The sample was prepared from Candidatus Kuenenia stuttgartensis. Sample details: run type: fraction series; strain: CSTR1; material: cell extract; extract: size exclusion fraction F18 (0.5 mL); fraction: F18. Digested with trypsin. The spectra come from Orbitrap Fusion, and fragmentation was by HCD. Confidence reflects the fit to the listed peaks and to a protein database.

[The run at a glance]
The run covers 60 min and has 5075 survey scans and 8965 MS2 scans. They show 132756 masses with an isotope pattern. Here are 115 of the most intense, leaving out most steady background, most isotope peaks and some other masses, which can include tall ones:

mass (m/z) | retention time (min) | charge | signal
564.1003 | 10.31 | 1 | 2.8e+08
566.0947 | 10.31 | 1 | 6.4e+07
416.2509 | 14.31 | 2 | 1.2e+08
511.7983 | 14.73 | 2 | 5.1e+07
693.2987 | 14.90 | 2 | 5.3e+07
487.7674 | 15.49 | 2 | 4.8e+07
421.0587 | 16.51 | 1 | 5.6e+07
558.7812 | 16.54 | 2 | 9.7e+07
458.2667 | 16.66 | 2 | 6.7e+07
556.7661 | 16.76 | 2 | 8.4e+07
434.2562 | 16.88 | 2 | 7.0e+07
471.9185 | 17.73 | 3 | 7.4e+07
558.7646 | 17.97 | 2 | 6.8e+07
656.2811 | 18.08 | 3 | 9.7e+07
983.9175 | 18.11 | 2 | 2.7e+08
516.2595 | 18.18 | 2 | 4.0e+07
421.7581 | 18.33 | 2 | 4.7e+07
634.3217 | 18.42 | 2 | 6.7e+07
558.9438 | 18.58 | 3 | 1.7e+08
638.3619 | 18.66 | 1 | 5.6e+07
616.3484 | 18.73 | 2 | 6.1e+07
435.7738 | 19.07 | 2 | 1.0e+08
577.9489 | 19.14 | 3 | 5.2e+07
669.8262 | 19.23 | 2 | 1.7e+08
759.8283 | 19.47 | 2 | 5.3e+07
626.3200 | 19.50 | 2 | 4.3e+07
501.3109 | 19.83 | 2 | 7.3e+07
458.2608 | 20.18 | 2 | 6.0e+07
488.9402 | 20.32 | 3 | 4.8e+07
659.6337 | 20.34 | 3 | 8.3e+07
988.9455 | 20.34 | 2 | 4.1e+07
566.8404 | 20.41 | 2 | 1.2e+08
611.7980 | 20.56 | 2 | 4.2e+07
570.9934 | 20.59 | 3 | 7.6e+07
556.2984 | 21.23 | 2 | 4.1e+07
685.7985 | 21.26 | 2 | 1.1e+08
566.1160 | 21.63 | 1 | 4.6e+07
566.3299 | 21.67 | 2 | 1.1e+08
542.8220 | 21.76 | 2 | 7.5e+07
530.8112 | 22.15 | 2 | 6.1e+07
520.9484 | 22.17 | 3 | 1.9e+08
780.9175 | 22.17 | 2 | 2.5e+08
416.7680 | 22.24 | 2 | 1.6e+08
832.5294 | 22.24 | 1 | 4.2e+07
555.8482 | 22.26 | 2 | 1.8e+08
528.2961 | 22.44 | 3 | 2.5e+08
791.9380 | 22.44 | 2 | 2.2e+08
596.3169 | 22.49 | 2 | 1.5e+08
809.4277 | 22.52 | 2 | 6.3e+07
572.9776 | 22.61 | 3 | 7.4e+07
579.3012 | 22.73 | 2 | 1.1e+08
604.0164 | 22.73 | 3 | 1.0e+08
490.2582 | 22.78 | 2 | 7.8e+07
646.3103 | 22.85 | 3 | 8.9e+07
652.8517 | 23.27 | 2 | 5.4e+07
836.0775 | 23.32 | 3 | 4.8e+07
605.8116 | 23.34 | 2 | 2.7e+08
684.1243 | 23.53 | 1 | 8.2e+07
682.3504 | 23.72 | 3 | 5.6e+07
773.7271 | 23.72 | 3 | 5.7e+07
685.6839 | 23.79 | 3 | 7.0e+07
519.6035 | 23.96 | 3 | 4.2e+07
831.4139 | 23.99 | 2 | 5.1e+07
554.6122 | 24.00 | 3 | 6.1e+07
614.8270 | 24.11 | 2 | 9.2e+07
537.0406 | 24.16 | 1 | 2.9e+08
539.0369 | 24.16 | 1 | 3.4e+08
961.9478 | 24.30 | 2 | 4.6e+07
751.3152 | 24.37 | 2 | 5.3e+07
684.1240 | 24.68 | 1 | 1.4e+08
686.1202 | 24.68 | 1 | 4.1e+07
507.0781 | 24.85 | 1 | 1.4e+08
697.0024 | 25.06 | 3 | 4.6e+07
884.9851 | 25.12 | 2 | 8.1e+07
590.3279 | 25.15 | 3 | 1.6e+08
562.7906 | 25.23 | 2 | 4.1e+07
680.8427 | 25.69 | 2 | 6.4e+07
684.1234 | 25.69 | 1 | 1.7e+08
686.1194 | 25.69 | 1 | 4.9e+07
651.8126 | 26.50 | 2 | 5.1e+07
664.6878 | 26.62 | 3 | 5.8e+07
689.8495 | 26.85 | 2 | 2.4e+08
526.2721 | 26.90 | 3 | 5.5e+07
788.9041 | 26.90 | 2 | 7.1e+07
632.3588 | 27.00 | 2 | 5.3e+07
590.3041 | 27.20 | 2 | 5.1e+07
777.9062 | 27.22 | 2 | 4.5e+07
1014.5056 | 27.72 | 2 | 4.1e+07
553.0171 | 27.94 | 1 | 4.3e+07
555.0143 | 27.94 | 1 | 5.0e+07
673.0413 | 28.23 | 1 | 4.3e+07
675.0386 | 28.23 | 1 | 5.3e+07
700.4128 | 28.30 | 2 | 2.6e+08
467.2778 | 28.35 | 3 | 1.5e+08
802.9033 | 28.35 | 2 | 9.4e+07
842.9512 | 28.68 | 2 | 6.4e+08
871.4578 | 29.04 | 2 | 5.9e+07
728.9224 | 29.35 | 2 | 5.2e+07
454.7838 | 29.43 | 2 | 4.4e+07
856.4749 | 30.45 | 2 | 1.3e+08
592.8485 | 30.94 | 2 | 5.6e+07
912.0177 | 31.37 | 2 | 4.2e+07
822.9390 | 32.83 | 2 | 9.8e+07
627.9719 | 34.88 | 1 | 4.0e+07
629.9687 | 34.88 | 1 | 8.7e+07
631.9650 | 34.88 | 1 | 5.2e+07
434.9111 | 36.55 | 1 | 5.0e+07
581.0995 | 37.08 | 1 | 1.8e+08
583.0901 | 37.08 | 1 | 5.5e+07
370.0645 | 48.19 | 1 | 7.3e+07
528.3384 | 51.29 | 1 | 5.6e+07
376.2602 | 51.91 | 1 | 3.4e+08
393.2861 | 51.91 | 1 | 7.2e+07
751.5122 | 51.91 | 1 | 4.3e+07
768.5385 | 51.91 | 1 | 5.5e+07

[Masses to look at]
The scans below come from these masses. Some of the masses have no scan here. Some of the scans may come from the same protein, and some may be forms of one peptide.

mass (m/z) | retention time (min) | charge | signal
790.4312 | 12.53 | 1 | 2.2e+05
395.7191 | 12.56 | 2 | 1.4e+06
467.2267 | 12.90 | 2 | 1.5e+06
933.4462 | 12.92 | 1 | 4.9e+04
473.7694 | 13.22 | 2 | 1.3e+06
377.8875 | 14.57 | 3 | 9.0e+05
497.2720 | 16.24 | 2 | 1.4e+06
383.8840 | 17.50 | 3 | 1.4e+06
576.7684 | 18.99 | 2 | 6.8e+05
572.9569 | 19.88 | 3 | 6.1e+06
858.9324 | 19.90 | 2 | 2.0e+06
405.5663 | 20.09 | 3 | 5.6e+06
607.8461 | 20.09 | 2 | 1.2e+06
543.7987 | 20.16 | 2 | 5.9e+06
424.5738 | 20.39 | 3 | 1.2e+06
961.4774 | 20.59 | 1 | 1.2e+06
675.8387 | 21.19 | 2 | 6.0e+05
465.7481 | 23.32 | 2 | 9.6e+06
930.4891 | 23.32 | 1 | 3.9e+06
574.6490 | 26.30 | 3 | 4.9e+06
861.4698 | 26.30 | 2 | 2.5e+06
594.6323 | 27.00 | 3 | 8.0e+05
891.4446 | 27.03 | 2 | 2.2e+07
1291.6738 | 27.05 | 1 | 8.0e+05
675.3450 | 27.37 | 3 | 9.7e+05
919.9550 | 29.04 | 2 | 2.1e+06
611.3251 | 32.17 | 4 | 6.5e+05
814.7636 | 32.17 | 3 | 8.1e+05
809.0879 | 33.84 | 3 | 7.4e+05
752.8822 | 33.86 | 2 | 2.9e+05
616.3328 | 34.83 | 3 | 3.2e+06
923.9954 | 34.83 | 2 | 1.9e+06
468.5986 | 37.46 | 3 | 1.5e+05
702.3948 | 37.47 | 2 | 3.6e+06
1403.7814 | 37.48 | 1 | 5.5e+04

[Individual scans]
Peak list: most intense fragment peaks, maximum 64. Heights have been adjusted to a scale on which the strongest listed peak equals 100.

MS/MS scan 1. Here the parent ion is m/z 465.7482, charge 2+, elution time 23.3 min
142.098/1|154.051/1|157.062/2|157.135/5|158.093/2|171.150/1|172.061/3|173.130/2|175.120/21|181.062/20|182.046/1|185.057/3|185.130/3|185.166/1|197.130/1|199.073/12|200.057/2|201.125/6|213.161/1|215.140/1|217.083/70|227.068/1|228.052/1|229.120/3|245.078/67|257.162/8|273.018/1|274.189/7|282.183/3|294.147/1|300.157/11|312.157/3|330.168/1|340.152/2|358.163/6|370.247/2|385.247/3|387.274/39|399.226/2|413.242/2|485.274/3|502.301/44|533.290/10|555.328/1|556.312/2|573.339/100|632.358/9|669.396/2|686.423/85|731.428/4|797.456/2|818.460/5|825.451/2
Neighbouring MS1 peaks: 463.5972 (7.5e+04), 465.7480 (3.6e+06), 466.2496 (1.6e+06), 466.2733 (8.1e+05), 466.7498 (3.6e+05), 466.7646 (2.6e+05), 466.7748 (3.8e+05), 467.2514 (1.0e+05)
Annotation: 573.339 = y5; 686.423 = y6; 217.083 = a2; 245.078 = b2; 502.301 = y4; 387.274 = y3; 175.120 = y1; 300.157 = int. LAD; 257.162 = y2-NH3; 274.189 = y2; 358.163 = b3; 201.125 = int. DI-CO; 157.135 = int. LA-CO; 185.130 = int. LA; 229.120 = int. DI; 485.274 = y4-NH3; 370.247 = y3-NH3; 399.226 = int. ADIV; 158.093 = y1-NH3; 797.456 = y7-H2O; 556.312 = y5-NH3; 413.242 = int. LADI; 669.396 = y6-NH3; 340.152 = b3-H2O; 330.168 = a3; 213.161 = int. IV; 185.166 = int. IV-CO; 227.068 = b2-H2O; 555.328 = y5-H2O
Interpretation: DELADIVR
Reliability: 0.99
From: Zinc ribbon domain protein (KsCSTR_46720, Q1PW64, Kuenenia stuttgartiensis)

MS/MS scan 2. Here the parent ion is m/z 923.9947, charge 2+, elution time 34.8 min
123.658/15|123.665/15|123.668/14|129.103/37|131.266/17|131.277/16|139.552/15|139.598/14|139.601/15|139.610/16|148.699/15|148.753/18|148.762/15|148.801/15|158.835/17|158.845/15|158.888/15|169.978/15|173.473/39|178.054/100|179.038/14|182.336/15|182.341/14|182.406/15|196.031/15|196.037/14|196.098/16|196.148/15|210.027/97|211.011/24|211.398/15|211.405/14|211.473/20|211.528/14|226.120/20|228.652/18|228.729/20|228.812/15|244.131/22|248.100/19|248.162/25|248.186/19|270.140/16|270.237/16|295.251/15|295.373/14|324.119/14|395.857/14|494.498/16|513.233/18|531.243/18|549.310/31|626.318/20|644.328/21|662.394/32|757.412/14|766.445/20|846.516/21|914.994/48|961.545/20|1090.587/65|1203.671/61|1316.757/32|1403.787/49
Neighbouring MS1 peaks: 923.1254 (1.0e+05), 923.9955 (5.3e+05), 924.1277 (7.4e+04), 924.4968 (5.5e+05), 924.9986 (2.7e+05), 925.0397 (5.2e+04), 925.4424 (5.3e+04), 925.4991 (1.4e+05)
Annotation: 1090.587 = y10; 1203.671 = y11; 1403.787 = y13; 914.994 = parent-H2O²⁺; 129.103 = y1-H2O; 662.394 = y6; 1316.757 = y12; 549.310 = y5; 248.162 = y2; 644.328 = b6; 846.516 = y8; 961.545 = y9; 766.445 = y14²⁺; 626.318 = b6-H2O; 531.243 = b5; 513.233 = b5-H2O; 757.412 = b7
Interpretation: EADKSLIEDAILGMITK
Reliability: 0.99
From: Zinc ribbon domain protein (KsCSTR_46720, Q1PW64, Kuenenia stuttgartiensis)

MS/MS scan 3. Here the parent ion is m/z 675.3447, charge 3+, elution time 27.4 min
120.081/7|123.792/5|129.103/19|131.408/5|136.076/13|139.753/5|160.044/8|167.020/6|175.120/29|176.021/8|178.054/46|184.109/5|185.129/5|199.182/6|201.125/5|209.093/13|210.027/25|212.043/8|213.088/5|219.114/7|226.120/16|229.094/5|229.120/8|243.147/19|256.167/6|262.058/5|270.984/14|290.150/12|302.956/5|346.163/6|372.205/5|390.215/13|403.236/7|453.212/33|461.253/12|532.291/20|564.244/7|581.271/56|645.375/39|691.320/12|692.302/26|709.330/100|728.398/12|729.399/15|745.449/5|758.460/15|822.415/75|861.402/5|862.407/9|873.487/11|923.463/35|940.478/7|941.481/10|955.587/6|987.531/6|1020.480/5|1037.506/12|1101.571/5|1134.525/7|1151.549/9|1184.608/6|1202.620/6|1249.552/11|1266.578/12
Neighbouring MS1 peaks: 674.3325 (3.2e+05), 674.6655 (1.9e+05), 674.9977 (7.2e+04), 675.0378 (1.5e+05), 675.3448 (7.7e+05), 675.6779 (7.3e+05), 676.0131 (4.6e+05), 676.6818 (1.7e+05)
Annotation: 709.330 = y5; 822.415 = y6; 581.271 = y4; 645.375 = b6; 923.463 = y7; 453.212 = y3; 175.120 = y1; 692.302 = y5-NH3; 532.291 = b5; 243.147 = b2; 226.120 = b2-NH3; 758.460 = b7; 136.076 = imm Y; 390.215 = b3; 1037.506 = y8; 1266.578 = y10; 461.253 = b4; 691.320 = y5-H2O; 290.150 = y2; 873.487 = b8; 1249.552 = y10-NH3; 1151.549 = y9; 229.120 = int. LD; 564.244 = y4-NH3; 403.236 = int. FAAL; 120.081 = imm F; 1134.525 = y9-NH3; 219.114 = int. FA; 346.163 = y5-H2O²⁺; 1184.608 = b11-H2O; 987.531 = b9; 1202.620 = b11; 256.167 = int. AAL; 1101.571 = b10; 372.205 = b3-H2O; 229.094 = int. NN; 1020.480 = y8-NH3; 201.125 = int. LD-CO; 185.129 = int. AL
Interpretation: NKFAALLDNNTLQQYDR
Reliability: 0.99
From: Zinc ribbon domain protein (KsCSTR_46720, Q1PW64, Kuenenia stuttgartiensis)

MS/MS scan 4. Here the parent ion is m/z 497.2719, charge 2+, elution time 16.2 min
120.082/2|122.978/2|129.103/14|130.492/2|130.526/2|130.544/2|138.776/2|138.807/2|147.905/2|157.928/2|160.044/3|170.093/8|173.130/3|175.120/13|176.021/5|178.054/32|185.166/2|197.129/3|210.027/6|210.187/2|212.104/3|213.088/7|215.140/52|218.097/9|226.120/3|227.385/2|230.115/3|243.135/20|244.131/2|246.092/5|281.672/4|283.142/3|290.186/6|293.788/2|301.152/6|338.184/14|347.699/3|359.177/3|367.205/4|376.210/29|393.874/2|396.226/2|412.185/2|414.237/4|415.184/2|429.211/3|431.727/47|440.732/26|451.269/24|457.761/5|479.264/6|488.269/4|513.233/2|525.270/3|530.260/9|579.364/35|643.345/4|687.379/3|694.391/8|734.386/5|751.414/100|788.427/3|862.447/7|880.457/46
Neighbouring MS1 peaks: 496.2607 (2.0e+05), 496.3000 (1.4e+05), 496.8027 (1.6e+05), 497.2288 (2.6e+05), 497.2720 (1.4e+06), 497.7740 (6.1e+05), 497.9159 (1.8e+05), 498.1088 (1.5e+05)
Annotation: 751.414 = y6; 215.140 = a2; 431.727 = y7-H2O²⁺; 880.457 = y7; 579.364 = y4; 376.210 = y6²⁺; 440.732 = y7²⁺; 451.269 = y3; 243.135 = b2; 338.184 = y2; 175.120 = y1; 694.391 = y5; 862.447 = y7-H2O; 301.152 = int. GDK; 290.186 = y4²⁺; 734.386 = y6-NH3; 488.269 = parent-H2O²⁺; 414.237 = int. GDKL; 281.672 = y4-NH3²⁺; 367.205 = y6-H2O²⁺; 525.270 = b5-H2O; 347.699 = y5²⁺; 415.184 = b4; 244.131 = int. DK
Interpretation: LEGDKLYR
Reliability: 0.99
From: Zinc ribbon domain protein (KsCSTR_46720, Q1PW64, Kuenenia stuttgartiensis)

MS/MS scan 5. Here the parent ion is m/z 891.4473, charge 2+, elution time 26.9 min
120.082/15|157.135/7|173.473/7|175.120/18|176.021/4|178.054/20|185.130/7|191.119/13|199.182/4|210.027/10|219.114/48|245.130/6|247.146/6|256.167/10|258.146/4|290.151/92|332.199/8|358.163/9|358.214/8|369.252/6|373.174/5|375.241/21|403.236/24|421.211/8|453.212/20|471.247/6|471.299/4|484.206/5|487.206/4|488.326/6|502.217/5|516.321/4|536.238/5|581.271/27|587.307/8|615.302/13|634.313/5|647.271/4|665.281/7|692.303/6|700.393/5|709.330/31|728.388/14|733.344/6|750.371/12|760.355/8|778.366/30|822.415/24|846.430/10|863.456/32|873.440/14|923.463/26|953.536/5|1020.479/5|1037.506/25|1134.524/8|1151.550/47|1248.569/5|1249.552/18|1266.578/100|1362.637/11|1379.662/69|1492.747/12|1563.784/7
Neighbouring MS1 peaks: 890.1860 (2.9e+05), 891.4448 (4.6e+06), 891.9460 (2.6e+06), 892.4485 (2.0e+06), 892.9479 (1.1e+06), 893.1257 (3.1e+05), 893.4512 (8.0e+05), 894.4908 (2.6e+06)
Compared with scan 3, this peptide measures about 242.13 Da lighter. The peaks in common include that scan's y3, y4, y5, y6, y7, y8, y9 and y10. Shifted by that mass: that scan's b4 to 219.114 (b2 here), b5 to 290.151 (b3 here), b6 to 403.236 (b4 here), b7 to 516.321 (b5 here).
Annotation: 1266.578 = y10; 290.151 = b3; 1379.662 = y11; 219.114 = b2; 1151.550 = y9; 709.330 = y5; 581.271 = y4; 923.463 = y7; 1037.506 = y8; 403.236 = b4; 822.415 = y6; 375.241 = a4; 453.212 = y3; 175.120 = y1; 1249.552 = y10-NH3; 120.082 = imm F; 191.119 = a2; 1492.747 = b13; 1362.637 = y11-NH3; 256.167 = int. AAL; 1134.524 = y9-NH3; 185.130 = int. AL; 157.135 = int. AL-CO; 1563.784 = y13; 488.326 = a5; 692.303 = y5-NH3; 369.252 = int. AALL; 1248.569 = y10-H2O; 1020.479 = y8-NH3; 516.321 = b5
Interpretation: FAALLDNNTLQQYDR
Reliability: 0.99
From: Zinc ribbon domain protein (KsCSTR_46720, Q1PW64, Kuenenia stuttgartiensis)

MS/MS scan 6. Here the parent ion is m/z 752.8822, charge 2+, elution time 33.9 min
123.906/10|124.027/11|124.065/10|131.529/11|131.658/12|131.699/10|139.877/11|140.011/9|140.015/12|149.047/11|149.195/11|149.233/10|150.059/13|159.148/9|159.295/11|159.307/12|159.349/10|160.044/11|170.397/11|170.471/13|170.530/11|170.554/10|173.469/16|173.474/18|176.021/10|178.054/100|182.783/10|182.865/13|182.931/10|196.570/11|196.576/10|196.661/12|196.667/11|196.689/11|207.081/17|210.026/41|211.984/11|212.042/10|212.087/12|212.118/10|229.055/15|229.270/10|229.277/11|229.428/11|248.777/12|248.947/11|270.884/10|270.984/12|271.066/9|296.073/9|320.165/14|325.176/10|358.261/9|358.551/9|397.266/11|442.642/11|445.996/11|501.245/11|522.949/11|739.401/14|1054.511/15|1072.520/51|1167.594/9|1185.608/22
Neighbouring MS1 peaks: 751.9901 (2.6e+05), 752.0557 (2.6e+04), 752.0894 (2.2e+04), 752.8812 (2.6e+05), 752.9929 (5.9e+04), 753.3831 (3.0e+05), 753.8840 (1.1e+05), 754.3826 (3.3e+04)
Annotation: 1072.520 = b10; 1185.608 = b11; 207.081 = y2; 1054.511 = b10-H2O; 739.401 = b7-H2O; 320.165 = y3; 150.059 = y1; 501.245 = b9²⁺; 1167.594 = b11-H2O
Interpretation: EADKSLIEDAILGM
Reliability: 0.90
From: Zinc ribbon domain protein (KsCSTR_46720, Q1PW64, Kuenenia stuttgartiensis)

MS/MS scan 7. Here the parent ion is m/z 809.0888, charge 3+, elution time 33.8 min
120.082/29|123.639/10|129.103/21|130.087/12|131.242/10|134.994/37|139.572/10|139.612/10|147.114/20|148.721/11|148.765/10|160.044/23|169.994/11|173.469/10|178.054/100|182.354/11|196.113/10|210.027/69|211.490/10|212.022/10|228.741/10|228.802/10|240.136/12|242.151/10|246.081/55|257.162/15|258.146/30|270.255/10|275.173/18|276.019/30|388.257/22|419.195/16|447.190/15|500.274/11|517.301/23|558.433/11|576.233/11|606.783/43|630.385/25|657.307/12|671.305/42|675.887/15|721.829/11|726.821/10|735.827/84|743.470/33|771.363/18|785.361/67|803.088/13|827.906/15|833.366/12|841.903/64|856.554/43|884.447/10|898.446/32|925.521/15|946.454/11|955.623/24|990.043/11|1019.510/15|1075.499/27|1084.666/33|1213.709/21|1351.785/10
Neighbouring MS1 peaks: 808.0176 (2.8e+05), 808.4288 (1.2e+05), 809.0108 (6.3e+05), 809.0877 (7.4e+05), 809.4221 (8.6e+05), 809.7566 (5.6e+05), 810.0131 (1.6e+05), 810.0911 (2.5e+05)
Annotation: 735.827 = b12²⁺; 785.361 = b13²⁺; 841.903 = b14²⁺; 856.554 = y7; 606.783 = b10²⁺; 671.305 = b11²⁺; 743.470 = y6; 1084.666 = y9; 898.446 = b15²⁺; 258.146 = y2-NH3; 120.082 = imm F; 1075.499 = b9; 630.385 = y5; 955.623 = y8; 517.301 = y4; 388.257 = y3; 129.103 = y1-H2O; 1213.709 = y10; 147.114 = y1; 275.173 = y2; 419.195 = a4; 447.190 = b4; 1019.510 = b17²⁺; 257.162 = y2-H2O; 675.887 = y11²⁺; 925.521 = y15²⁺; 803.088 = parent-H2O³⁺; 833.366 = b7; 130.087 = y1-NH3; 500.274 = y4-NH3; 990.043 = y16²⁺; 946.454 = b8; 576.233 = b5; 242.151 = int. LQ; 726.821 = b12-H2O²⁺
Interpretation: (-17.03)-QSTFEKEIEHEEVLLIELQK
Reliability: 0.99
From: Zinc ribbon domain protein (KsCSTR_46720, Q1PW64, Kuenenia stuttgartiensis)

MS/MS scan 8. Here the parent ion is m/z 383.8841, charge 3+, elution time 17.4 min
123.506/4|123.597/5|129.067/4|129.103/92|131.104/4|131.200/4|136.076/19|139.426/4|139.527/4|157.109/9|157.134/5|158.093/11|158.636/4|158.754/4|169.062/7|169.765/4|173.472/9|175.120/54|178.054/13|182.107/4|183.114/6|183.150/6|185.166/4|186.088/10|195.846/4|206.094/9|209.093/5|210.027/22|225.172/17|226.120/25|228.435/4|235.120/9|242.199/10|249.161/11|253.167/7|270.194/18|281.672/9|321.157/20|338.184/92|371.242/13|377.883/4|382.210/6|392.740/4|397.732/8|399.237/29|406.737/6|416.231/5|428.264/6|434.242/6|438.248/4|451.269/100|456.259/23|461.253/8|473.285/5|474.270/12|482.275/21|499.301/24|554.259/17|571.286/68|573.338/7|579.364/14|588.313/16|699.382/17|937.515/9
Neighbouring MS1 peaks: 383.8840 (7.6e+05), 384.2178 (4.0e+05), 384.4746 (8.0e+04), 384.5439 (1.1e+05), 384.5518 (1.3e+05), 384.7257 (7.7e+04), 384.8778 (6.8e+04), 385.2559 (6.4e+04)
Against scan 4, this peptide measures about 156.10 Da heavier. The peaks in common include scan 4's y1, y2, y3 and y4. Shifted by that mass: scan 4's b2 to 399.237 (b3 here), b4 to 571.286 (b5 here).
Annotation: 451.269 = y3; 338.184 = y2; 571.286 = b5; 175.120 = y1; 399.237 = b3; 456.259 = b4; 321.157 = y2-NH3; 136.076 = imm Y; 270.194 = b2; 699.382 = b6; 554.259 = b5-NH3; 579.364 = y4; 371.242 = a3; 158.093 = y1-NH3; 242.199 = a2; 157.109 = y1-H2O; 281.672 = y4-NH3²⁺; 397.732 = b7-H2O²⁺; 253.167 = b2-NH3; 434.242 = y3-NH3; 428.264 = a4; 382.210 = b3-NH3; 406.737 = b7²⁺; 377.883 = parent-H2O³⁺; 438.248 = b4-H2O
Interpretation: RLEGDKLYR
Reliability: 0.99
From: Zinc ribbon domain protein (KsCSTR_46720, Q1PW64, Kuenenia stuttgartiensis)

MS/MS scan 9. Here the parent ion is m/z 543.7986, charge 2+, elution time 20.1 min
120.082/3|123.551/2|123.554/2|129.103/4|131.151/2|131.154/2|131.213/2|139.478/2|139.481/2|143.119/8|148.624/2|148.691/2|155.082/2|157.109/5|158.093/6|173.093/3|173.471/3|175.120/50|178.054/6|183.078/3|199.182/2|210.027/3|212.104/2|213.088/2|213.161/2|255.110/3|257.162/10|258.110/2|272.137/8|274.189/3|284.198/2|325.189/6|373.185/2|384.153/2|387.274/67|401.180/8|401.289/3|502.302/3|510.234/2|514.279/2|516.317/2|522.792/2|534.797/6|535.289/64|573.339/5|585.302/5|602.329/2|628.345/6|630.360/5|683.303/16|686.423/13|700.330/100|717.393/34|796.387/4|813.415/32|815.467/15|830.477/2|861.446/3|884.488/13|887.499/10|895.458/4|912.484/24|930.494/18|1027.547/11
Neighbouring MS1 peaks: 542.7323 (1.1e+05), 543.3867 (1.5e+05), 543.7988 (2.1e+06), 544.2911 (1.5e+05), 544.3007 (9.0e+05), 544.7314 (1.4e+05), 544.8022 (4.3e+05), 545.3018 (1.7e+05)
Compared with scan 1, the neutral mass is about 156.10 Da heavier. The peaks in common include that scan's y1, y2, y3, y4, y5 and y6. Shifted by that mass: scan 1's b2 to 401.180 (b3 here).
Annotation: 700.330 = b6; 387.274 = y3; 535.289 = parent-NH3²⁺; 175.120 = y1; 813.415 = b7; 912.484 = b8; 930.494 = y8; 683.303 = b6-NH3; 815.467 = y7; 884.488 = a8; 686.423 = y6; 257.162 = y2-NH3; 272.137 = b2; 401.180 = b3; 158.093 = y1-NH3; 534.797 = parent-H2O²⁺; 573.339 = y5; 157.109 = y1-H2O; 585.302 = b5; 796.387 = b7-NH3; 895.458 = b8-NH3; 255.110 = b2-NH3; 274.189 = y2; 502.302 = y4; 384.153 = b3-NH3; 373.185 = a3; 213.161 = int. IV
Interpretation: RDELADIVR
Reliability: 0.99
From: Zinc ribbon domain protein (KsCSTR_46720, Q1PW64, Kuenenia stuttgartiensis)

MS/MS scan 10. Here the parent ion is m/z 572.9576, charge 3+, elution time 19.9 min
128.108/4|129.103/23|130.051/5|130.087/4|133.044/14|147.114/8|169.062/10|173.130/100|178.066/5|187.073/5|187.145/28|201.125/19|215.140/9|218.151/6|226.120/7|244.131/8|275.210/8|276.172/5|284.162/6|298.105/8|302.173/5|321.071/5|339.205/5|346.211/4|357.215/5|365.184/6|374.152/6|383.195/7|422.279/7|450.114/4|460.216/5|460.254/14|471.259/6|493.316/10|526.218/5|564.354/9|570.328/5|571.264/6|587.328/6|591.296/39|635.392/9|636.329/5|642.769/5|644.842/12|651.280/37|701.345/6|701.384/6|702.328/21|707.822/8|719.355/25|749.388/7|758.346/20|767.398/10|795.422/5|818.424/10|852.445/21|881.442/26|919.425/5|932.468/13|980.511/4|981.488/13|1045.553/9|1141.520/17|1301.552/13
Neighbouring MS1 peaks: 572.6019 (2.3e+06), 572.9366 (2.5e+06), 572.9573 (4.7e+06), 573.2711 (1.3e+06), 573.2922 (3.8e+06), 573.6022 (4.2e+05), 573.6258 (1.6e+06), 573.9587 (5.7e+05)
Annotation: 591.296 = y5; 881.442 = b8-H2O; 719.355 = y6; 129.103 = y1-H2O; 702.328 = y6-NH3; 201.125 = y2-NH3; 460.254 = y4; 981.488 = b9-NH3; 932.468 = y8; 644.842 = y11²⁺; 818.424 = y7; 169.062 = b2-H2O; 767.398 = b7-H2O; 1045.553 = y9; 147.114 = y1; 298.105 = b3-H2O; 701.384 = y12²⁺; 374.152 = int. QMN; 218.151 = y2; 587.328 = y10²⁺; 471.259 = int. DKLN; 187.073 = b2; 636.329 = y11-NH3²⁺; 526.218 = b5-H2O; 357.215 = int. IDK; 130.087 = y1-NH3; 980.511 = b9-H2O; 346.211 = y3
Interpretation: EGEIDKLNVQMNQAK
Reliability: 0.99
From: Zinc ribbon domain protein (KsCSTR_46720, Q1PW64, Kuenenia stuttgartiensis)
Probable second peptide in the scan: SITLC(+57.02)C(+57.02)EGC(+57.02)AAAFKK (3+, m/z 572.60): 275.210 = y2; 302.173 = b3; 422.279 = y3; 493.316 = y4; 564.354 = y5; 635.392 = y6; 795.422 = y7; 852.445 = y8; 1141.520 = y10; 1301.552 = y11

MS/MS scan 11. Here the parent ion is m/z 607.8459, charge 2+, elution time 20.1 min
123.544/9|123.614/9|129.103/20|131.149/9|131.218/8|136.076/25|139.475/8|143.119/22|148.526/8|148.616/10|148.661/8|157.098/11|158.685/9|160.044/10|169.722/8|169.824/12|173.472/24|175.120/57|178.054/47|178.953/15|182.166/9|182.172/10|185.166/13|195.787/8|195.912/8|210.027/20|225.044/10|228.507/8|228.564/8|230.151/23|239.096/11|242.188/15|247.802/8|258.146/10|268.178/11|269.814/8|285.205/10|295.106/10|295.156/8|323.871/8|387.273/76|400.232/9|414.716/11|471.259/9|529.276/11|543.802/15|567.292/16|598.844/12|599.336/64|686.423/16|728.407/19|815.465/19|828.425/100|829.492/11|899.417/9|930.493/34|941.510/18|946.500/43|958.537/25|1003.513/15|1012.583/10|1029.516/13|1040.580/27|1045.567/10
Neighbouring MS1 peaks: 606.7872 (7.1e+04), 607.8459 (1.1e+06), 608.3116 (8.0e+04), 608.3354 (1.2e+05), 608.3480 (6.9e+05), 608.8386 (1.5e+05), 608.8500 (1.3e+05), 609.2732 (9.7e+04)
Against scan 9, this peptide measures about 128.09 Da heavier. Shared peaks include that scan's y1, y3, y6, y7 and y8. Moved by the same mass: scan 9's b2 to 400.232 (b3 here), b3 to 529.276 (b4 here), b6 to 828.425 (b7 here), b7 to 941.510 (b8 here), b8 to 1040.580 (b9 here).
Annotation: 828.425 = b7; 387.273 = y3; 599.336 = parent-NH3²⁺; 175.120 = y1; 930.493 = y8; 1040.580 = b9; 815.465 = y7; 941.510 = b8; 686.423 = y6; 543.802 = y9²⁺; 598.844 = parent-H2O²⁺; 414.716 = b7²⁺; 268.178 = b2-NH3; 529.276 = b4; 285.205 = b2; 1012.583 = a9; 400.232 = b3; 471.259 = b8²⁺
Interpretation: KRDELADIVR
Reliability: 0.99
From: Zinc ribbon domain protein (KsCSTR_46720, Q1PW64, Kuenenia stuttgartiensis)

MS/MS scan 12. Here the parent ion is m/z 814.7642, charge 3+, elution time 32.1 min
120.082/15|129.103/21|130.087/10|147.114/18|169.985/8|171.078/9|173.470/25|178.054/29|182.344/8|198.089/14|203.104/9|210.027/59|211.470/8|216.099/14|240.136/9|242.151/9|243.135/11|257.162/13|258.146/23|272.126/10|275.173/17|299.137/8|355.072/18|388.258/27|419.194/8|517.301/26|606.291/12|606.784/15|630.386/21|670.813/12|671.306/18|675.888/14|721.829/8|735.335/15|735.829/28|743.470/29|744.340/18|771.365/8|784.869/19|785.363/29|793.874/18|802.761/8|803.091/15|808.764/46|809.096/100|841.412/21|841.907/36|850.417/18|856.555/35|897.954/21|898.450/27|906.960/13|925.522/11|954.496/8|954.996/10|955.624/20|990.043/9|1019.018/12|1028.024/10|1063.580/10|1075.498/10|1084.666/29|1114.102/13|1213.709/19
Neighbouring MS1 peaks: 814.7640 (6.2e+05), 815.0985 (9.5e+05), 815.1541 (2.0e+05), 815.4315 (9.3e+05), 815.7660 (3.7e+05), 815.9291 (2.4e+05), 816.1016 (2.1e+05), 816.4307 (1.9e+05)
Compared with scan 7, this peptide measures about 17.03 Da heavier. Shared peaks include scan 7's y6, y7, y8, y9, y10, y11²⁺, y15²⁺ and y16²⁺. Shifted by that mass, divided by the ion's charge: scan 7's b12²⁺ to 744.340, b13²⁺ to 793.874, b14²⁺ to 850.417, b15²⁺ to 906.960, b17²⁺ to 1028.024.
Annotation: 809.096 = parent-NH3³⁺; 808.764 = parent-H2O³⁺; 841.907 = b14-NH3²⁺; 856.555 = y7; 785.363 = b13-NH3²⁺; 1084.666 = y9; 743.470 = y6; 735.829 = b12-NH3²⁺; 898.450 = b15-NH3²⁺; 388.258 = y3; 517.301 = y4; 258.146 = y2-NH3; 129.103 = y1-H2O; 630.386 = y5; 897.954 = b15-H2O²⁺; 841.412 = b14-H2O²⁺; 955.624 = y8; 1213.709 = y10; 784.869 = b13-H2O²⁺; 850.417 = b14²⁺; 744.340 = b12²⁺; 671.306 = b11-NH3²⁺; 793.874 = b13²⁺; 147.114 = y1; 275.173 = y2; 120.082 = imm F; 735.335 = b12-H2O²⁺; 606.784 = b10-NH3²⁺; 675.888 = y11²⁺; 198.089 = b2-H2O; 216.099 = b2; 906.960 = b15²⁺; 1114.102 = y18²⁺; 257.162 = y2-H2O; 670.813 = b11-H2O²⁺; 1019.018 = b17-H2O²⁺; 606.291 = b10-H2O²⁺; 925.522 = y15²⁺; 243.135 = int. EI; 954.996 = b16-NH3²⁺; 130.087 = y1-NH3; 1075.498 = b9-NH3; 1028.024 = b17²⁺; 1063.580 = y17²⁺; 242.151 = int. LQ; 990.043 = y16²⁺; 299.137 = b3-H2O; 954.496 = b16-H2O²⁺
Interpretation: QSTFEKEIEHEEVLLIELQK
Reliability: 0.99
From: Zinc ribbon domain protein (KsCSTR_46720, Q1PW64, Kuenenia stuttgartiensis)

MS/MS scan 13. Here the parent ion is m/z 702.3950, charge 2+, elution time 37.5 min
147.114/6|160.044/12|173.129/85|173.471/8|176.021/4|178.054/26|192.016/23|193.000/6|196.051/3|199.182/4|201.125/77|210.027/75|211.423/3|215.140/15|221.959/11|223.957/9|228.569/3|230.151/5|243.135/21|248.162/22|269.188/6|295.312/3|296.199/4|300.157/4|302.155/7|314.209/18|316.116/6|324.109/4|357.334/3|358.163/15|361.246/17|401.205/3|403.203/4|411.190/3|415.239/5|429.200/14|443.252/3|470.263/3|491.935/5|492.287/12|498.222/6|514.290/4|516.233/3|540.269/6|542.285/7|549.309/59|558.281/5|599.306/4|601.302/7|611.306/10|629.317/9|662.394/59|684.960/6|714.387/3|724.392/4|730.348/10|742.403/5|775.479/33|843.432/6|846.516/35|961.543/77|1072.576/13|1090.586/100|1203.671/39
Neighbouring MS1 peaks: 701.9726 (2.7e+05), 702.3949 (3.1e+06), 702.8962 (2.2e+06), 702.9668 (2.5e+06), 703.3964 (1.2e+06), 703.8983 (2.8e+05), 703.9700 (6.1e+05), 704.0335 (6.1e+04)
Relative to scan 2, the neutral mass is about 443.20 Da lighter. Shared peaks include that scan's y2, y5, y6, y8, y9, y10 and y11. Shifted by that mass: scan 2's b6 to 201.125 (b2 here), b7 to 314.209 (b3 here).
Annotation: 1090.586 = y10; 173.129 = a2; 961.543 = y9; 201.125 = b2; 662.394 = y6; 549.309 = y5; 1203.671 = y11; 846.516 = y8; 775.479 = y7; 248.162 = y2; 243.135 = int. IE; 314.209 = b3; 361.246 = y3; 215.140 = int. IT; 358.163 = int. IED; 429.200 = int. IEDA; 1072.576 = y10-H2O; 492.287 = y4; 611.306 = b6-H2O; 629.317 = b6; 302.155 = int. LGM; 147.114 = y1; 540.269 = b5-H2O; 316.116 = int. EDA; 558.281 = b5; 230.151 = y2-H2O; 415.239 = int. ILGM; 742.403 = b7; 296.199 = b3-H2O; 300.157 = int. DAI; 724.392 = b7-H2O; 403.203 = int. GMIT; 443.252 = b4
Interpretation: SLIEDAILGMITK
Reliability: 0.99
From: Zinc ribbon domain protein (KsCSTR_46720, Q1PW64, Kuenenia stuttgartiensis)

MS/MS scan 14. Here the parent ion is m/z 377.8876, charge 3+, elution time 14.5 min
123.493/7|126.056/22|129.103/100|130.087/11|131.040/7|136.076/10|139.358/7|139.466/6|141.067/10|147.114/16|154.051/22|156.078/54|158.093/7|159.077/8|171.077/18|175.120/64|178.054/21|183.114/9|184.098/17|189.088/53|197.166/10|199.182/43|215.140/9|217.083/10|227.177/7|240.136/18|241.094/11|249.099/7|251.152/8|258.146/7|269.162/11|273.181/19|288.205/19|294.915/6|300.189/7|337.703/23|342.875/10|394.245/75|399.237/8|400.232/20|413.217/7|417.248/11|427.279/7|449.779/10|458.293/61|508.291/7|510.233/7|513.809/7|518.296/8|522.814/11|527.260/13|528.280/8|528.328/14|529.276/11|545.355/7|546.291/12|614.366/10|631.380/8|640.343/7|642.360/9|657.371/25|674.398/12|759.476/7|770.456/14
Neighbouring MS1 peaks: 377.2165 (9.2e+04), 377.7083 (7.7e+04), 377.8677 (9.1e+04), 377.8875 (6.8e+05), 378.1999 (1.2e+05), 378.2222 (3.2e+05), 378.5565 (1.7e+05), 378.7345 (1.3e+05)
Annotation: 394.245 = y6²⁺; 175.120 = y1; 458.293 = y7²⁺; 189.088 = a2; 657.371 = y5-NH3; 337.703 = y5²⁺; 273.181 = y4²⁺; 528.328 = y4-NH3; 770.456 = y6-NH3; 674.398 = y5; 522.814 = y8²⁺; 449.779 = y7-NH3²⁺; 217.083 = b2; 513.809 = y8-H2O²⁺; 158.093 = y1-NH3; 427.279 = y3-NH3; 545.355 = y4
Interpretation: SEKIETLRR
Reliability: 0.99
From: Zinc ribbon domain protein (KsCSTR_46720, Q1PW64, Kuenenia stuttgartiensis)

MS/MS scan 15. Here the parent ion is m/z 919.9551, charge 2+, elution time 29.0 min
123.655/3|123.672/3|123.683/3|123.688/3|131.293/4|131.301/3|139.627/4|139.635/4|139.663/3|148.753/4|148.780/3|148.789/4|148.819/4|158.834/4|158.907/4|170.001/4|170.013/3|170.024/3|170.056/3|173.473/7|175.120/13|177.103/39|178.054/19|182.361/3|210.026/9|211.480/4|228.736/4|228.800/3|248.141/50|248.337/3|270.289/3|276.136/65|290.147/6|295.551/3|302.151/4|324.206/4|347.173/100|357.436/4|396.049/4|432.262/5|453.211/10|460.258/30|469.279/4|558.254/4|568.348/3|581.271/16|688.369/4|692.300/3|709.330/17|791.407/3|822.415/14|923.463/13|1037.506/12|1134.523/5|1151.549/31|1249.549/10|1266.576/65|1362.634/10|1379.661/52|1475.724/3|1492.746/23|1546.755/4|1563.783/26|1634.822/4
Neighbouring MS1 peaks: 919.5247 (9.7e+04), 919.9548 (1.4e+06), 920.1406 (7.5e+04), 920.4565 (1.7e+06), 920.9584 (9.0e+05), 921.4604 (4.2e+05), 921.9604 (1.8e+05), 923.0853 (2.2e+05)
Compared with scan 5, the neutral mass is about 57.02 Da heavier. The peaks in common include scan 5's y5, y6, y7, y8, y9, y10, y11 and y13. Shifted by that mass: scan 5's b2 to 276.136, b3 to 347.173, b4 to 460.258.
Annotation: 347.173 = b3; 1266.576 = y10; 276.136 = b2; 1379.661 = y11; 248.141 = a2; 177.103 = a1; 1151.549 = y9; 460.258 = b4; 1563.783 = y13; 1492.746 = y12; 709.330 = y5; 581.271 = y4; 822.415 = y6; 923.463 = y7; 175.120 = y1; 1037.506 = y8; 453.211 = y3; 1249.549 = y10-NH3; 1362.634 = y11-NH3; 290.147 = y2; 432.262 = a4; 1134.523 = y9-NH3; 1634.822 = y14; 1546.755 = y13-NH3; 688.369 = b6; 1475.724 = y12-NH3; 692.300 = y5-NH3
Interpretation: (+57.02)-FAALLDNNTLQQYDR
Reliability: 0.85
From: Zinc ribbon domain protein (KsCSTR_46720, Q1PW64, Kuenenia stuttgartiensis)

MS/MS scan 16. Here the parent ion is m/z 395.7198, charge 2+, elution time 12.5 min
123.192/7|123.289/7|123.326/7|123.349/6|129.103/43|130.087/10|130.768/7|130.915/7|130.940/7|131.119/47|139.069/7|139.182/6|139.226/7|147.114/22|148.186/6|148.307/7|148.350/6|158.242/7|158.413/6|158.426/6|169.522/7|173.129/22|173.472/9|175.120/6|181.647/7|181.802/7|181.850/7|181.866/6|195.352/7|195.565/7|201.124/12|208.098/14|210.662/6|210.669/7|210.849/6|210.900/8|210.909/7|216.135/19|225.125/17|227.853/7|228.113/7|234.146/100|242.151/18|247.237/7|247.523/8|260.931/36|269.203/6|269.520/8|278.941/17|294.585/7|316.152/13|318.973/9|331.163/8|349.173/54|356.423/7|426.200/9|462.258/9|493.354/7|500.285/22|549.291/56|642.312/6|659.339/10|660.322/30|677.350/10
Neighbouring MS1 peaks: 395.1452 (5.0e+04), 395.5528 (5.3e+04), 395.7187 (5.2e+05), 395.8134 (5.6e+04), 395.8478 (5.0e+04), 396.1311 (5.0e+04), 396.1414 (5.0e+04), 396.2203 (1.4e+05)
Annotation: 234.146 = y2; 549.291 = y5; 349.173 = y3; 129.103 = y1-H2O; 660.322 = y6-NH3; 173.129 = int. SI-CO; 147.114 = y1; 216.135 = y2-H2O; 242.151 = b2; 225.125 = b2-NH3; 316.152 = int. SID; 201.124 = int. SI; 659.339 = y6-H2O; 677.350 = y6; 130.087 = y1-NH3; 462.258 = y4; 331.163 = y3-H2O
Interpretation: LQSIDSK
Reliability: 0.99
From: Zinc ribbon domain protein (KsCSTR_46720, Q1PW64, Kuenenia stuttgartiensis)

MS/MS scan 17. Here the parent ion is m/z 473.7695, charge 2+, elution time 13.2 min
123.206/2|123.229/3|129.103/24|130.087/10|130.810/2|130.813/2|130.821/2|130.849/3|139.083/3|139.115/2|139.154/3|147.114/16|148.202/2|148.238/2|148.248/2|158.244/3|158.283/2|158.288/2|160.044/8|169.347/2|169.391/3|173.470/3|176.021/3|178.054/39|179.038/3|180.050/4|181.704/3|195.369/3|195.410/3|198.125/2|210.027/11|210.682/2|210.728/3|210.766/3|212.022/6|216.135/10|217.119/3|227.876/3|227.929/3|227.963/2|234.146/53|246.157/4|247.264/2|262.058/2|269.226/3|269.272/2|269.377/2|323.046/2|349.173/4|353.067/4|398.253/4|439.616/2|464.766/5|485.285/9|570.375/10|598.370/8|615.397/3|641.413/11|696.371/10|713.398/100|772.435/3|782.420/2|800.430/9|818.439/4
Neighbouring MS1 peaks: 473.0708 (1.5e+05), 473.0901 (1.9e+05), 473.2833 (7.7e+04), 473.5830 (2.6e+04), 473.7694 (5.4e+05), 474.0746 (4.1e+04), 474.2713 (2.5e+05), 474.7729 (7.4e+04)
Against scan 16, this peptide measures about 156.10 Da heavier. Shared peaks include scan 16's y1, y2 and y3. Shifted by that mass: that scan's b2 to 398.253 (b3 here).
Annotation: 713.398 = b6; 234.146 = y2; 129.103 = y1-H2O; 147.114 = y1; 696.371 = b6-NH3; 130.087 = y1-NH3; 216.135 = y2-H2O; 570.375 = a5; 800.430 = b7; 485.285 = b4; 598.370 = b5; 464.766 = parent-H2O²⁺; 398.253 = b3; 349.173 = y3; 772.435 = a7; 217.119 = y2-NH3; 782.420 = b7-H2O
Interpretation: RLQSIDSK
Reliability: 0.99
From: Zinc ribbon domain protein (KsCSTR_46720, Q1PW64, Kuenenia stuttgartiensis)

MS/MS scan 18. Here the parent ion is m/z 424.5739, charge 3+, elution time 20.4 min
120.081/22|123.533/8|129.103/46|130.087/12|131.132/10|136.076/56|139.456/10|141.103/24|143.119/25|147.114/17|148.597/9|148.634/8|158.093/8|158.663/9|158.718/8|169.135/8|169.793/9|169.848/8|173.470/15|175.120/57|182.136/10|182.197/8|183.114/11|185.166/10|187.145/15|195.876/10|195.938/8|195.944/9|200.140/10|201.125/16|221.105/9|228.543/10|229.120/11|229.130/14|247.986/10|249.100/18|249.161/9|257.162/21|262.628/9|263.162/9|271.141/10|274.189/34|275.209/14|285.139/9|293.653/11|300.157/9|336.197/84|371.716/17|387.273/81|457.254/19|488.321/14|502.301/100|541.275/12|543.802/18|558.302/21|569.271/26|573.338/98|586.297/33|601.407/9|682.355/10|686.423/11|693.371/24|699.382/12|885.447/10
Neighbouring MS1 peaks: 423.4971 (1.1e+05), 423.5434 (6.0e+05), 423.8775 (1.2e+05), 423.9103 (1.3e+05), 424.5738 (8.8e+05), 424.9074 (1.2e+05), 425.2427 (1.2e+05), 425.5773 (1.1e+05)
Against scan 11, this peptide measures about 57.02 Da heavier. Recurring here: scan 11's y1, y3, y6 and y9²⁺. Shifted by that mass: scan 11's b3 to 457.254, b4 to 586.297, b7 to 885.447.
Annotation: 502.301 = y4; 573.338 = y5; 387.273 = y3; 175.120 = y1; 274.189 = y2; 586.297 = b4; 569.271 = b4-NH3; 257.162 = y2-NH3; 558.302 = a4; 457.254 = b3; 543.802 = y9²⁺; 201.125 = int. DI-CO; 229.130 = b3²⁺; 699.382 = b5; 229.120 = int. DI; 686.423 = y6; 293.653 = b4²⁺; 682.355 = b5-NH3; 885.447 = b7; 285.139 = b4-NH3²⁺; 300.157 = int. LAD; 158.093 = y1-NH3
Interpretation: (+57.02)-KRDELADIVR
Reliability: 0.70
From: Zinc ribbon domain protein (KsCSTR_46720, Q1PW64, Kuenenia stuttgartiensis), if the peptide is right

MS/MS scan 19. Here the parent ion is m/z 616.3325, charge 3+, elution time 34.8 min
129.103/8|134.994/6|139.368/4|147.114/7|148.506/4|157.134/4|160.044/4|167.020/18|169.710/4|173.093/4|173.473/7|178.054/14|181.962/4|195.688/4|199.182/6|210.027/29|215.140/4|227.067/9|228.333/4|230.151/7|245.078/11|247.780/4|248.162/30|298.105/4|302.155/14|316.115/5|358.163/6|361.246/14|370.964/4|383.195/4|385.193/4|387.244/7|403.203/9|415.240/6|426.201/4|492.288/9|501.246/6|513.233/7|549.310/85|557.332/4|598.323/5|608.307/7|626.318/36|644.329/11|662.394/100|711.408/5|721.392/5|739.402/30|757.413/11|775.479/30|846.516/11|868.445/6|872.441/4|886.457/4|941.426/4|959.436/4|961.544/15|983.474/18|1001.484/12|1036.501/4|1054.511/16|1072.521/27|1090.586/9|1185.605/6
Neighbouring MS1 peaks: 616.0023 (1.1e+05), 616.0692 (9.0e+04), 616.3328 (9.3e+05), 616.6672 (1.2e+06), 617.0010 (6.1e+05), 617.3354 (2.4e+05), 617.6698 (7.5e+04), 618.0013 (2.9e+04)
Same neutral mass as scan 2, at another charge and at about the same time. The peaks in common include that scan's b6, b7, y2, y5, y6, y8, y9 and y10.
Annotation: 662.394 = y6; 549.310 = y5; 626.318 = b6-H2O; 248.162 = y2; 775.479 = y7; 739.402 = b7-H2O; 1072.521 = b10; 983.474 = b9-H2O; 1054.511 = b10-H2O; 961.544 = y9; 361.246 = y3; 302.155 = int. LGM; 1001.484 = b9; 644.329 = b6; 245.078 = int. ED; 757.413 = b7; 846.516 = y8; 227.067 = int. ED-H2O; 492.288 = y4; 403.203 = int. GMIT; 1090.586 = y10; 129.103 = y1-H2O; 513.233 = b5-H2O; 230.151 = y2-H2O; 147.114 = y1; 1185.605 = b11; 415.240 = int. ILGM; 358.163 = int. IED; 501.246 = b9²⁺; 868.445 = b8-H2O; 316.115 = b3; 215.140 = int. IT; 173.093 = a2; 886.457 = b8; 426.201 = b4-H2O; 298.105 = b3-H2O
Interpretation: EADKSLIEDAILGMITK
Reliability: 0.95
From: Zinc ribbon domain protein (KsCSTR_46720, Q1PW64, Kuenenia stuttgartiensis)

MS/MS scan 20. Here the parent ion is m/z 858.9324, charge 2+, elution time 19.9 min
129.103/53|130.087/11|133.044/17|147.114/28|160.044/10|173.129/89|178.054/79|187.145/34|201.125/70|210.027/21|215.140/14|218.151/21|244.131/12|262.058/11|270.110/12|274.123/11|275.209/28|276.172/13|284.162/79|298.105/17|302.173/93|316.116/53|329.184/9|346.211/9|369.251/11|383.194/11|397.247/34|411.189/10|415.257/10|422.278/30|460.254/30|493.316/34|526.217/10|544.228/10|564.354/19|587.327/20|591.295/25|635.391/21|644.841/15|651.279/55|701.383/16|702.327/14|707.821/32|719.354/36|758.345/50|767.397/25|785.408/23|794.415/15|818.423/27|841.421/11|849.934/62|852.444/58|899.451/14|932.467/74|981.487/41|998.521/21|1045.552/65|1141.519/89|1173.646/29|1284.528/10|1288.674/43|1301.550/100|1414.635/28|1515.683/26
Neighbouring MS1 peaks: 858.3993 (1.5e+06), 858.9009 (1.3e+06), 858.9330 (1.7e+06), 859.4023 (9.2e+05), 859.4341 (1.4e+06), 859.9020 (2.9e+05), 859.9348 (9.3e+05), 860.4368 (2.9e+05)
The same neutral mass as scan 10, in a different charge state and at about the same time. Shared peaks include scan 10's y5, y6, y7, y8, y9, y10²⁺, y11²⁺ and y12²⁺.
Annotation: 932.467 = y8; 201.125 = y2-NH3; 1045.552 = y9; 849.934 = parent-H2O²⁺; 129.103 = y1-H2O; 316.116 = b3; 1288.674 = y11; 981.487 = b9-NH3; 719.354 = y6; 460.254 = y4; 1173.646 = y10; 147.114 = y1; 818.423 = y7; 767.397 = b7-H2O; 591.295 = y5; 785.408 = b7; 998.521 = b9; 218.151 = y2; 587.327 = y10²⁺; 298.105 = b3-H2O; 701.383 = y12²⁺; 644.841 = y11²⁺; 794.415 = y14²⁺; 899.451 = b8; 702.327 = y6-NH3; 244.131 = int. DK; 130.087 = y1-NH3; 526.217 = b5-H2O; 544.228 = b5; 411.189 = b4-H2O; 346.211 = y3; 329.184 = y3-NH3
Interpretation: EGEIDKLNVQMNQAK
Reliability: 0.99
From: Zinc ribbon domain protein (KsCSTR_46720, Q1PW64, Kuenenia stuttgartiensis)
Probable second peptide in the scan: SITLC(+57.02)C(+57.02)EGC(+57.02)AAAFKK (2+, m/z 858.40): 275.209 = y2; 302.173 = b3; 415.257 = b4; 422.278 = y3; 493.316 = y4; 564.354 = y5; 635.391 = y6; 852.444 = y8; 1141.519 = y10; 1301.550 = y11; 1414.635 = y12; 1515.683 = y13

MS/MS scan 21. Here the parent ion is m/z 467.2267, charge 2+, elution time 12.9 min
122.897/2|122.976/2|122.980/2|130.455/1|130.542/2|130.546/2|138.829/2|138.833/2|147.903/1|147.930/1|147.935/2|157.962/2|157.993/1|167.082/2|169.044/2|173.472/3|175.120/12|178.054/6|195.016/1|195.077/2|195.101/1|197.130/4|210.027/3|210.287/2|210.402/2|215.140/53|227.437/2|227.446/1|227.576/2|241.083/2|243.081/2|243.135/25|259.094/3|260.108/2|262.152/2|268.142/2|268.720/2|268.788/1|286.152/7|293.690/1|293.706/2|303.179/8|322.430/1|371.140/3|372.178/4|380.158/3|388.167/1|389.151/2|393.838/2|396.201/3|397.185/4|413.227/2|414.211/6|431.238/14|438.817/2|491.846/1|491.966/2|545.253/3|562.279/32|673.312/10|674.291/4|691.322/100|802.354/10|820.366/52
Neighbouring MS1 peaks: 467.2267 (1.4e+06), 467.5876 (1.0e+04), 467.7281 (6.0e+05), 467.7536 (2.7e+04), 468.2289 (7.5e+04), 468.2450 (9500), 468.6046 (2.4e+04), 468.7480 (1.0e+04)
Annotation: 691.322 = y5; 215.140 = a2; 820.366 = y6; 562.279 = y4; 243.135 = b2; 431.238 = y3; 175.120 = y1; 802.354 = y6-H2O; 673.312 = y5-H2O; 303.179 = y2; 286.152 = y2-NH3; 414.211 = y3-NH3; 372.178 = b3; 674.291 = y5-NH3; 545.253 = y4-NH3; 371.140 = int. EMQ-H2O; 259.094 = int. EE; 260.108 = int. MQ; 241.083 = int. EE-H2O; 413.227 = y3-H2O; 389.151 = int. EMQ; 388.167 = int. MQQ
Interpretation: LEEMQQR
Reliability: 0.99
From: Zinc ribbon domain protein (KsCSTR_46720, Q1PW64, Kuenenia stuttgartiensis)

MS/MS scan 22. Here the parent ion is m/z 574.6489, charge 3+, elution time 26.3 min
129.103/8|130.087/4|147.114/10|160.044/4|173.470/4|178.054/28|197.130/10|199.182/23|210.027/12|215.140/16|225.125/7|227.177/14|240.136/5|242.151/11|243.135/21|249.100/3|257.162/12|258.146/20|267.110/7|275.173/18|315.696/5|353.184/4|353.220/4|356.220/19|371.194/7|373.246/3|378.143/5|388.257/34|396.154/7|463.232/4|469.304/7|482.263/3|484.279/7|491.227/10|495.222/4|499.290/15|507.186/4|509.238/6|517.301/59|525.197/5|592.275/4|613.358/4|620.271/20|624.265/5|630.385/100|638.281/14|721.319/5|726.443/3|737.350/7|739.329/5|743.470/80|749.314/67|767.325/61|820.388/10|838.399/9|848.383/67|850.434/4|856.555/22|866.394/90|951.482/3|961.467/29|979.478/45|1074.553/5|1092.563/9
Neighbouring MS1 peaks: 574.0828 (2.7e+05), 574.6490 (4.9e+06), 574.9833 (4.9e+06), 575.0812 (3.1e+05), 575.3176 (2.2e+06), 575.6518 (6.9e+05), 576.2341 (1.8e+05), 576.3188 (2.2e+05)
Relative to scan 12, this peptide measures about 720.35 Da lighter. Shared peaks include that scan's y1, y2, y3, y4, y5, y6 and y7.
Annotation: 630.385 = y5; 866.394 = b7; 743.470 = y6; 848.383 = b7-H2O; 749.314 = b6-H2O; 767.325 = b6; 517.301 = y4; 979.478 = b8; 388.257 = y3; 961.467 = b8-H2O; 199.182 = int. LL-CO; 856.555 = y7; 243.135 = b2; 620.271 = b5-H2O; 258.146 = y2-NH3; 356.220 = int. LIE; 275.173 = y2; 215.140 = a2; 499.290 = y4-H2O; 227.177 = int. LL; 638.281 = b5; 257.162 = y2-H2O; 242.151 = int. LQ; 491.227 = b4-H2O; 147.114 = y1; 838.399 = a7; 1092.563 = b9; 129.103 = y1-H2O; 469.304 = int. LLIE; 396.154 = int. EHE; 225.125 = b2-H2O; 371.194 = int. ELQ; 484.279 = int. IELQ; 267.110 = int. EH; 509.238 = b4; 525.197 = int. EHEE; 1074.553 = b9-H2O; 739.329 = a6; 378.143 = int. EHE-H2O; 315.696 = y5²⁺; 495.222 = int. HEEV; 613.358 = y5-NH3; 353.184 = int. ELQ-H2O; 130.087 = y1-NH3; 951.482 = a8; 249.100 = int. EH-H2O; 726.443 = y6-NH3
Interpretation: EIEHEEVLLIELQK
Reliability: 0.99
From: Zinc ribbon domain protein (KsCSTR_46720, Q1PW64, Kuenenia stuttgartiensis)

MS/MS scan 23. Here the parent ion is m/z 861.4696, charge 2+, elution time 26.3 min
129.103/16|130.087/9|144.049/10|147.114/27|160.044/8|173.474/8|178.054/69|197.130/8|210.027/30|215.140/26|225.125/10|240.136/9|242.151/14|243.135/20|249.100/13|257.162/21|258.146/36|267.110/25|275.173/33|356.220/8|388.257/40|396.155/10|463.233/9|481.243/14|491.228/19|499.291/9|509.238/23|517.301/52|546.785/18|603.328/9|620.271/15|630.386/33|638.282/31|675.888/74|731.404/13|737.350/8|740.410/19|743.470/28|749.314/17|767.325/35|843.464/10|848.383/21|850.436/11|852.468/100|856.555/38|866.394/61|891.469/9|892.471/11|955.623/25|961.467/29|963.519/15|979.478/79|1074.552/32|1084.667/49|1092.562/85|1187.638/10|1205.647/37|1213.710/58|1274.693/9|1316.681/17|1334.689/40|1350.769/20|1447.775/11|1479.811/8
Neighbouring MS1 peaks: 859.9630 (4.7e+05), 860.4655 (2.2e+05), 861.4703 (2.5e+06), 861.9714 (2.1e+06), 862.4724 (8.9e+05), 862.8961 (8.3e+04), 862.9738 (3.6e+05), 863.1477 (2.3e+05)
Same neutral mass as scan 22, at another charge and at about the same time. Shared peaks include that scan's b9, y1, y2, y3, y4, y5, y6 and y7.
Annotation: 852.468 = parent-H2O²⁺; 1092.562 = b9; 979.478 = b8; 675.888 = y11²⁺; 866.394 = b7; 1213.710 = y10; 517.301 = y4; 1084.667 = y9; 1334.689 = b11; 388.257 = y3; 856.555 = y7; 1205.647 = b10; 258.146 = y2-NH3; 767.325 = b6; 275.173 = y2; 630.386 = y5; 1074.552 = b9-H2O; 638.282 = b5; 961.467 = b8-H2O; 743.470 = y6; 147.114 = y1; 215.140 = a2; 267.110 = int. EH; 955.623 = y8; 509.238 = b4; 848.383 = b7-H2O; 257.162 = y2-H2O; 1350.769 = y11; 243.135 = b2; 491.228 = b4-H2O; 740.410 = y12²⁺; 546.785 = b9²⁺; 1316.681 = b11-H2O; 749.314 = b6-H2O; 129.103 = y1-H2O; 620.271 = b5-H2O; 242.151 = int. LQ; 481.243 = a4; 731.404 = y12-H2O²⁺; 249.100 = int. EH-H2O; 1447.775 = b12; 396.155 = int. EHE; 225.125 = b2-H2O; 1187.638 = b10-H2O; 130.087 = y1-NH3; 603.328 = b10²⁺; 499.291 = y4-H2O; 356.220 = int. LIE; 1479.811 = y12
Interpretation: EIEHEEVLLIELQK
Reliability: 0.99
From: Zinc ribbon domain protein (KsCSTR_46720, Q1PW64, Kuenenia stuttgartiensis)

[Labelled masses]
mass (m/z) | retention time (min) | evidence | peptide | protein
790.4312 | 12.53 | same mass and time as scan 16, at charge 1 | LQSIDSK | Zinc ribbon domain protein (Q1PW64)
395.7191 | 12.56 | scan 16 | LQSIDSK | Zinc ribbon domain protein (Q1PW64)
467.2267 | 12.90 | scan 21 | LEEMQQR | Zinc ribbon domain protein (Q1PW64)
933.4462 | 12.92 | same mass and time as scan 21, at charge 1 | LEEMQQR | Zinc ribbon domain protein (Q1PW64)
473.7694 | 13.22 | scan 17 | RLQSIDSK | Zinc ribbon domain protein (Q1PW64)
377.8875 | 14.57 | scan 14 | SEKIETLRR | Zinc ribbon domain protein (Q1PW64)
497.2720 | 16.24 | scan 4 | LEGDKLYR | Zinc ribbon domain protein (Q1PW64)
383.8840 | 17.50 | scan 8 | RLEGDKLYR | Zinc ribbon domain protein (Q1PW64)
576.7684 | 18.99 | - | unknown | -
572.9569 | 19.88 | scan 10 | EGEIDKLNVQMNQAK | Zinc ribbon domain protein (Q1PW64)
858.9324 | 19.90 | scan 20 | EGEIDKLNVQMNQAK | Zinc ribbon domain protein (Q1PW64)
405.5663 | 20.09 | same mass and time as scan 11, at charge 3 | KRDELADIVR | Zinc ribbon domain protein (Q1PW64)
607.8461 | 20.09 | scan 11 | KRDELADIVR | Zinc ribbon domain protein (Q1PW64)
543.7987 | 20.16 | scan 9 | RDELADIVR | Zinc ribbon domain protein (Q1PW64)
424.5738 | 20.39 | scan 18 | (+57.02)-KRDELADIVR (uncertain) | Zinc ribbon domain protein (Q1PW64), if the peptide is right
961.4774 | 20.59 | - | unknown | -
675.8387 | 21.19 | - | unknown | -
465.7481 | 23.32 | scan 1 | DELADIVR | Zinc ribbon domain protein (Q1PW64)
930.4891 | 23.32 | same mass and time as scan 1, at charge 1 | DELADIVR | Zinc ribbon domain protein (Q1PW64)
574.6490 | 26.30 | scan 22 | EIEHEEVLLIELQK | Zinc ribbon domain protein (Q1PW64)
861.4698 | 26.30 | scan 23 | EIEHEEVLLIELQK | Zinc ribbon domain protein (Q1PW64)
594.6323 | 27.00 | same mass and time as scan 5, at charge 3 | FAALLDNNTLQQYDR | Zinc ribbon domain protein (Q1PW64)
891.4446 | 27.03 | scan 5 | FAALLDNNTLQQYDR | Zinc ribbon domain protein (Q1PW64)
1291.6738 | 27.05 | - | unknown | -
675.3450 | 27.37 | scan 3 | NKFAALLDNNTLQQYDR | Zinc ribbon domain protein (Q1PW64)
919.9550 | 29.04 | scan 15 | (+57.02)-FAALLDNNTLQQYDR | Zinc ribbon domain protein (Q1PW64)
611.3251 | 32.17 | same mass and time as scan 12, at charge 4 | QSTFEKEIEHEEVLLIELQK | Zinc ribbon domain protein (Q1PW64)
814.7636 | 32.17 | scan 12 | QSTFEKEIEHEEVLLIELQK | Zinc ribbon domain protein (Q1PW64)
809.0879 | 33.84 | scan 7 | (-17.03)-QSTFEKEIEHEEVLLIELQK | Zinc ribbon domain protein (Q1PW64)
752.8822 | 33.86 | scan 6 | EADKSLIEDAILGM | Zinc ribbon domain protein (Q1PW64)
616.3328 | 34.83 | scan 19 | EADKSLIEDAILGMITK | Zinc ribbon domain protein (Q1PW64)
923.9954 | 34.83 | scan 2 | EADKSLIEDAILGMITK | Zinc ribbon domain protein (Q1PW64)
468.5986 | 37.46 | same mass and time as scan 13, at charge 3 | SLIEDAILGMITK | Zinc ribbon domain protein (Q1PW64)
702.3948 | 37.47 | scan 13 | SLIEDAILGMITK | Zinc ribbon domain protein (Q1PW64)
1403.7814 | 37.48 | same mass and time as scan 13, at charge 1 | SLIEDAILGMITK | Zinc ribbon domain protein (Q1PW64)

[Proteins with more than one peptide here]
- Scans 1, 2, 3, 4, 5, 6, 7, 8, 9, 10, 11, 12, 13, 14, 15, 16, 17, 19, 20, 21, 22 and 23: 17 peptides of Zinc ribbon domain protein (KsCSTR_46720, Q1PW64, Kuenenia stuttgartiensis). These scans cover residues 2-17, 20-28, 42-51, 71-85, 101-144 and 165-181 of its 242 residues. Scan 18 may belong here too.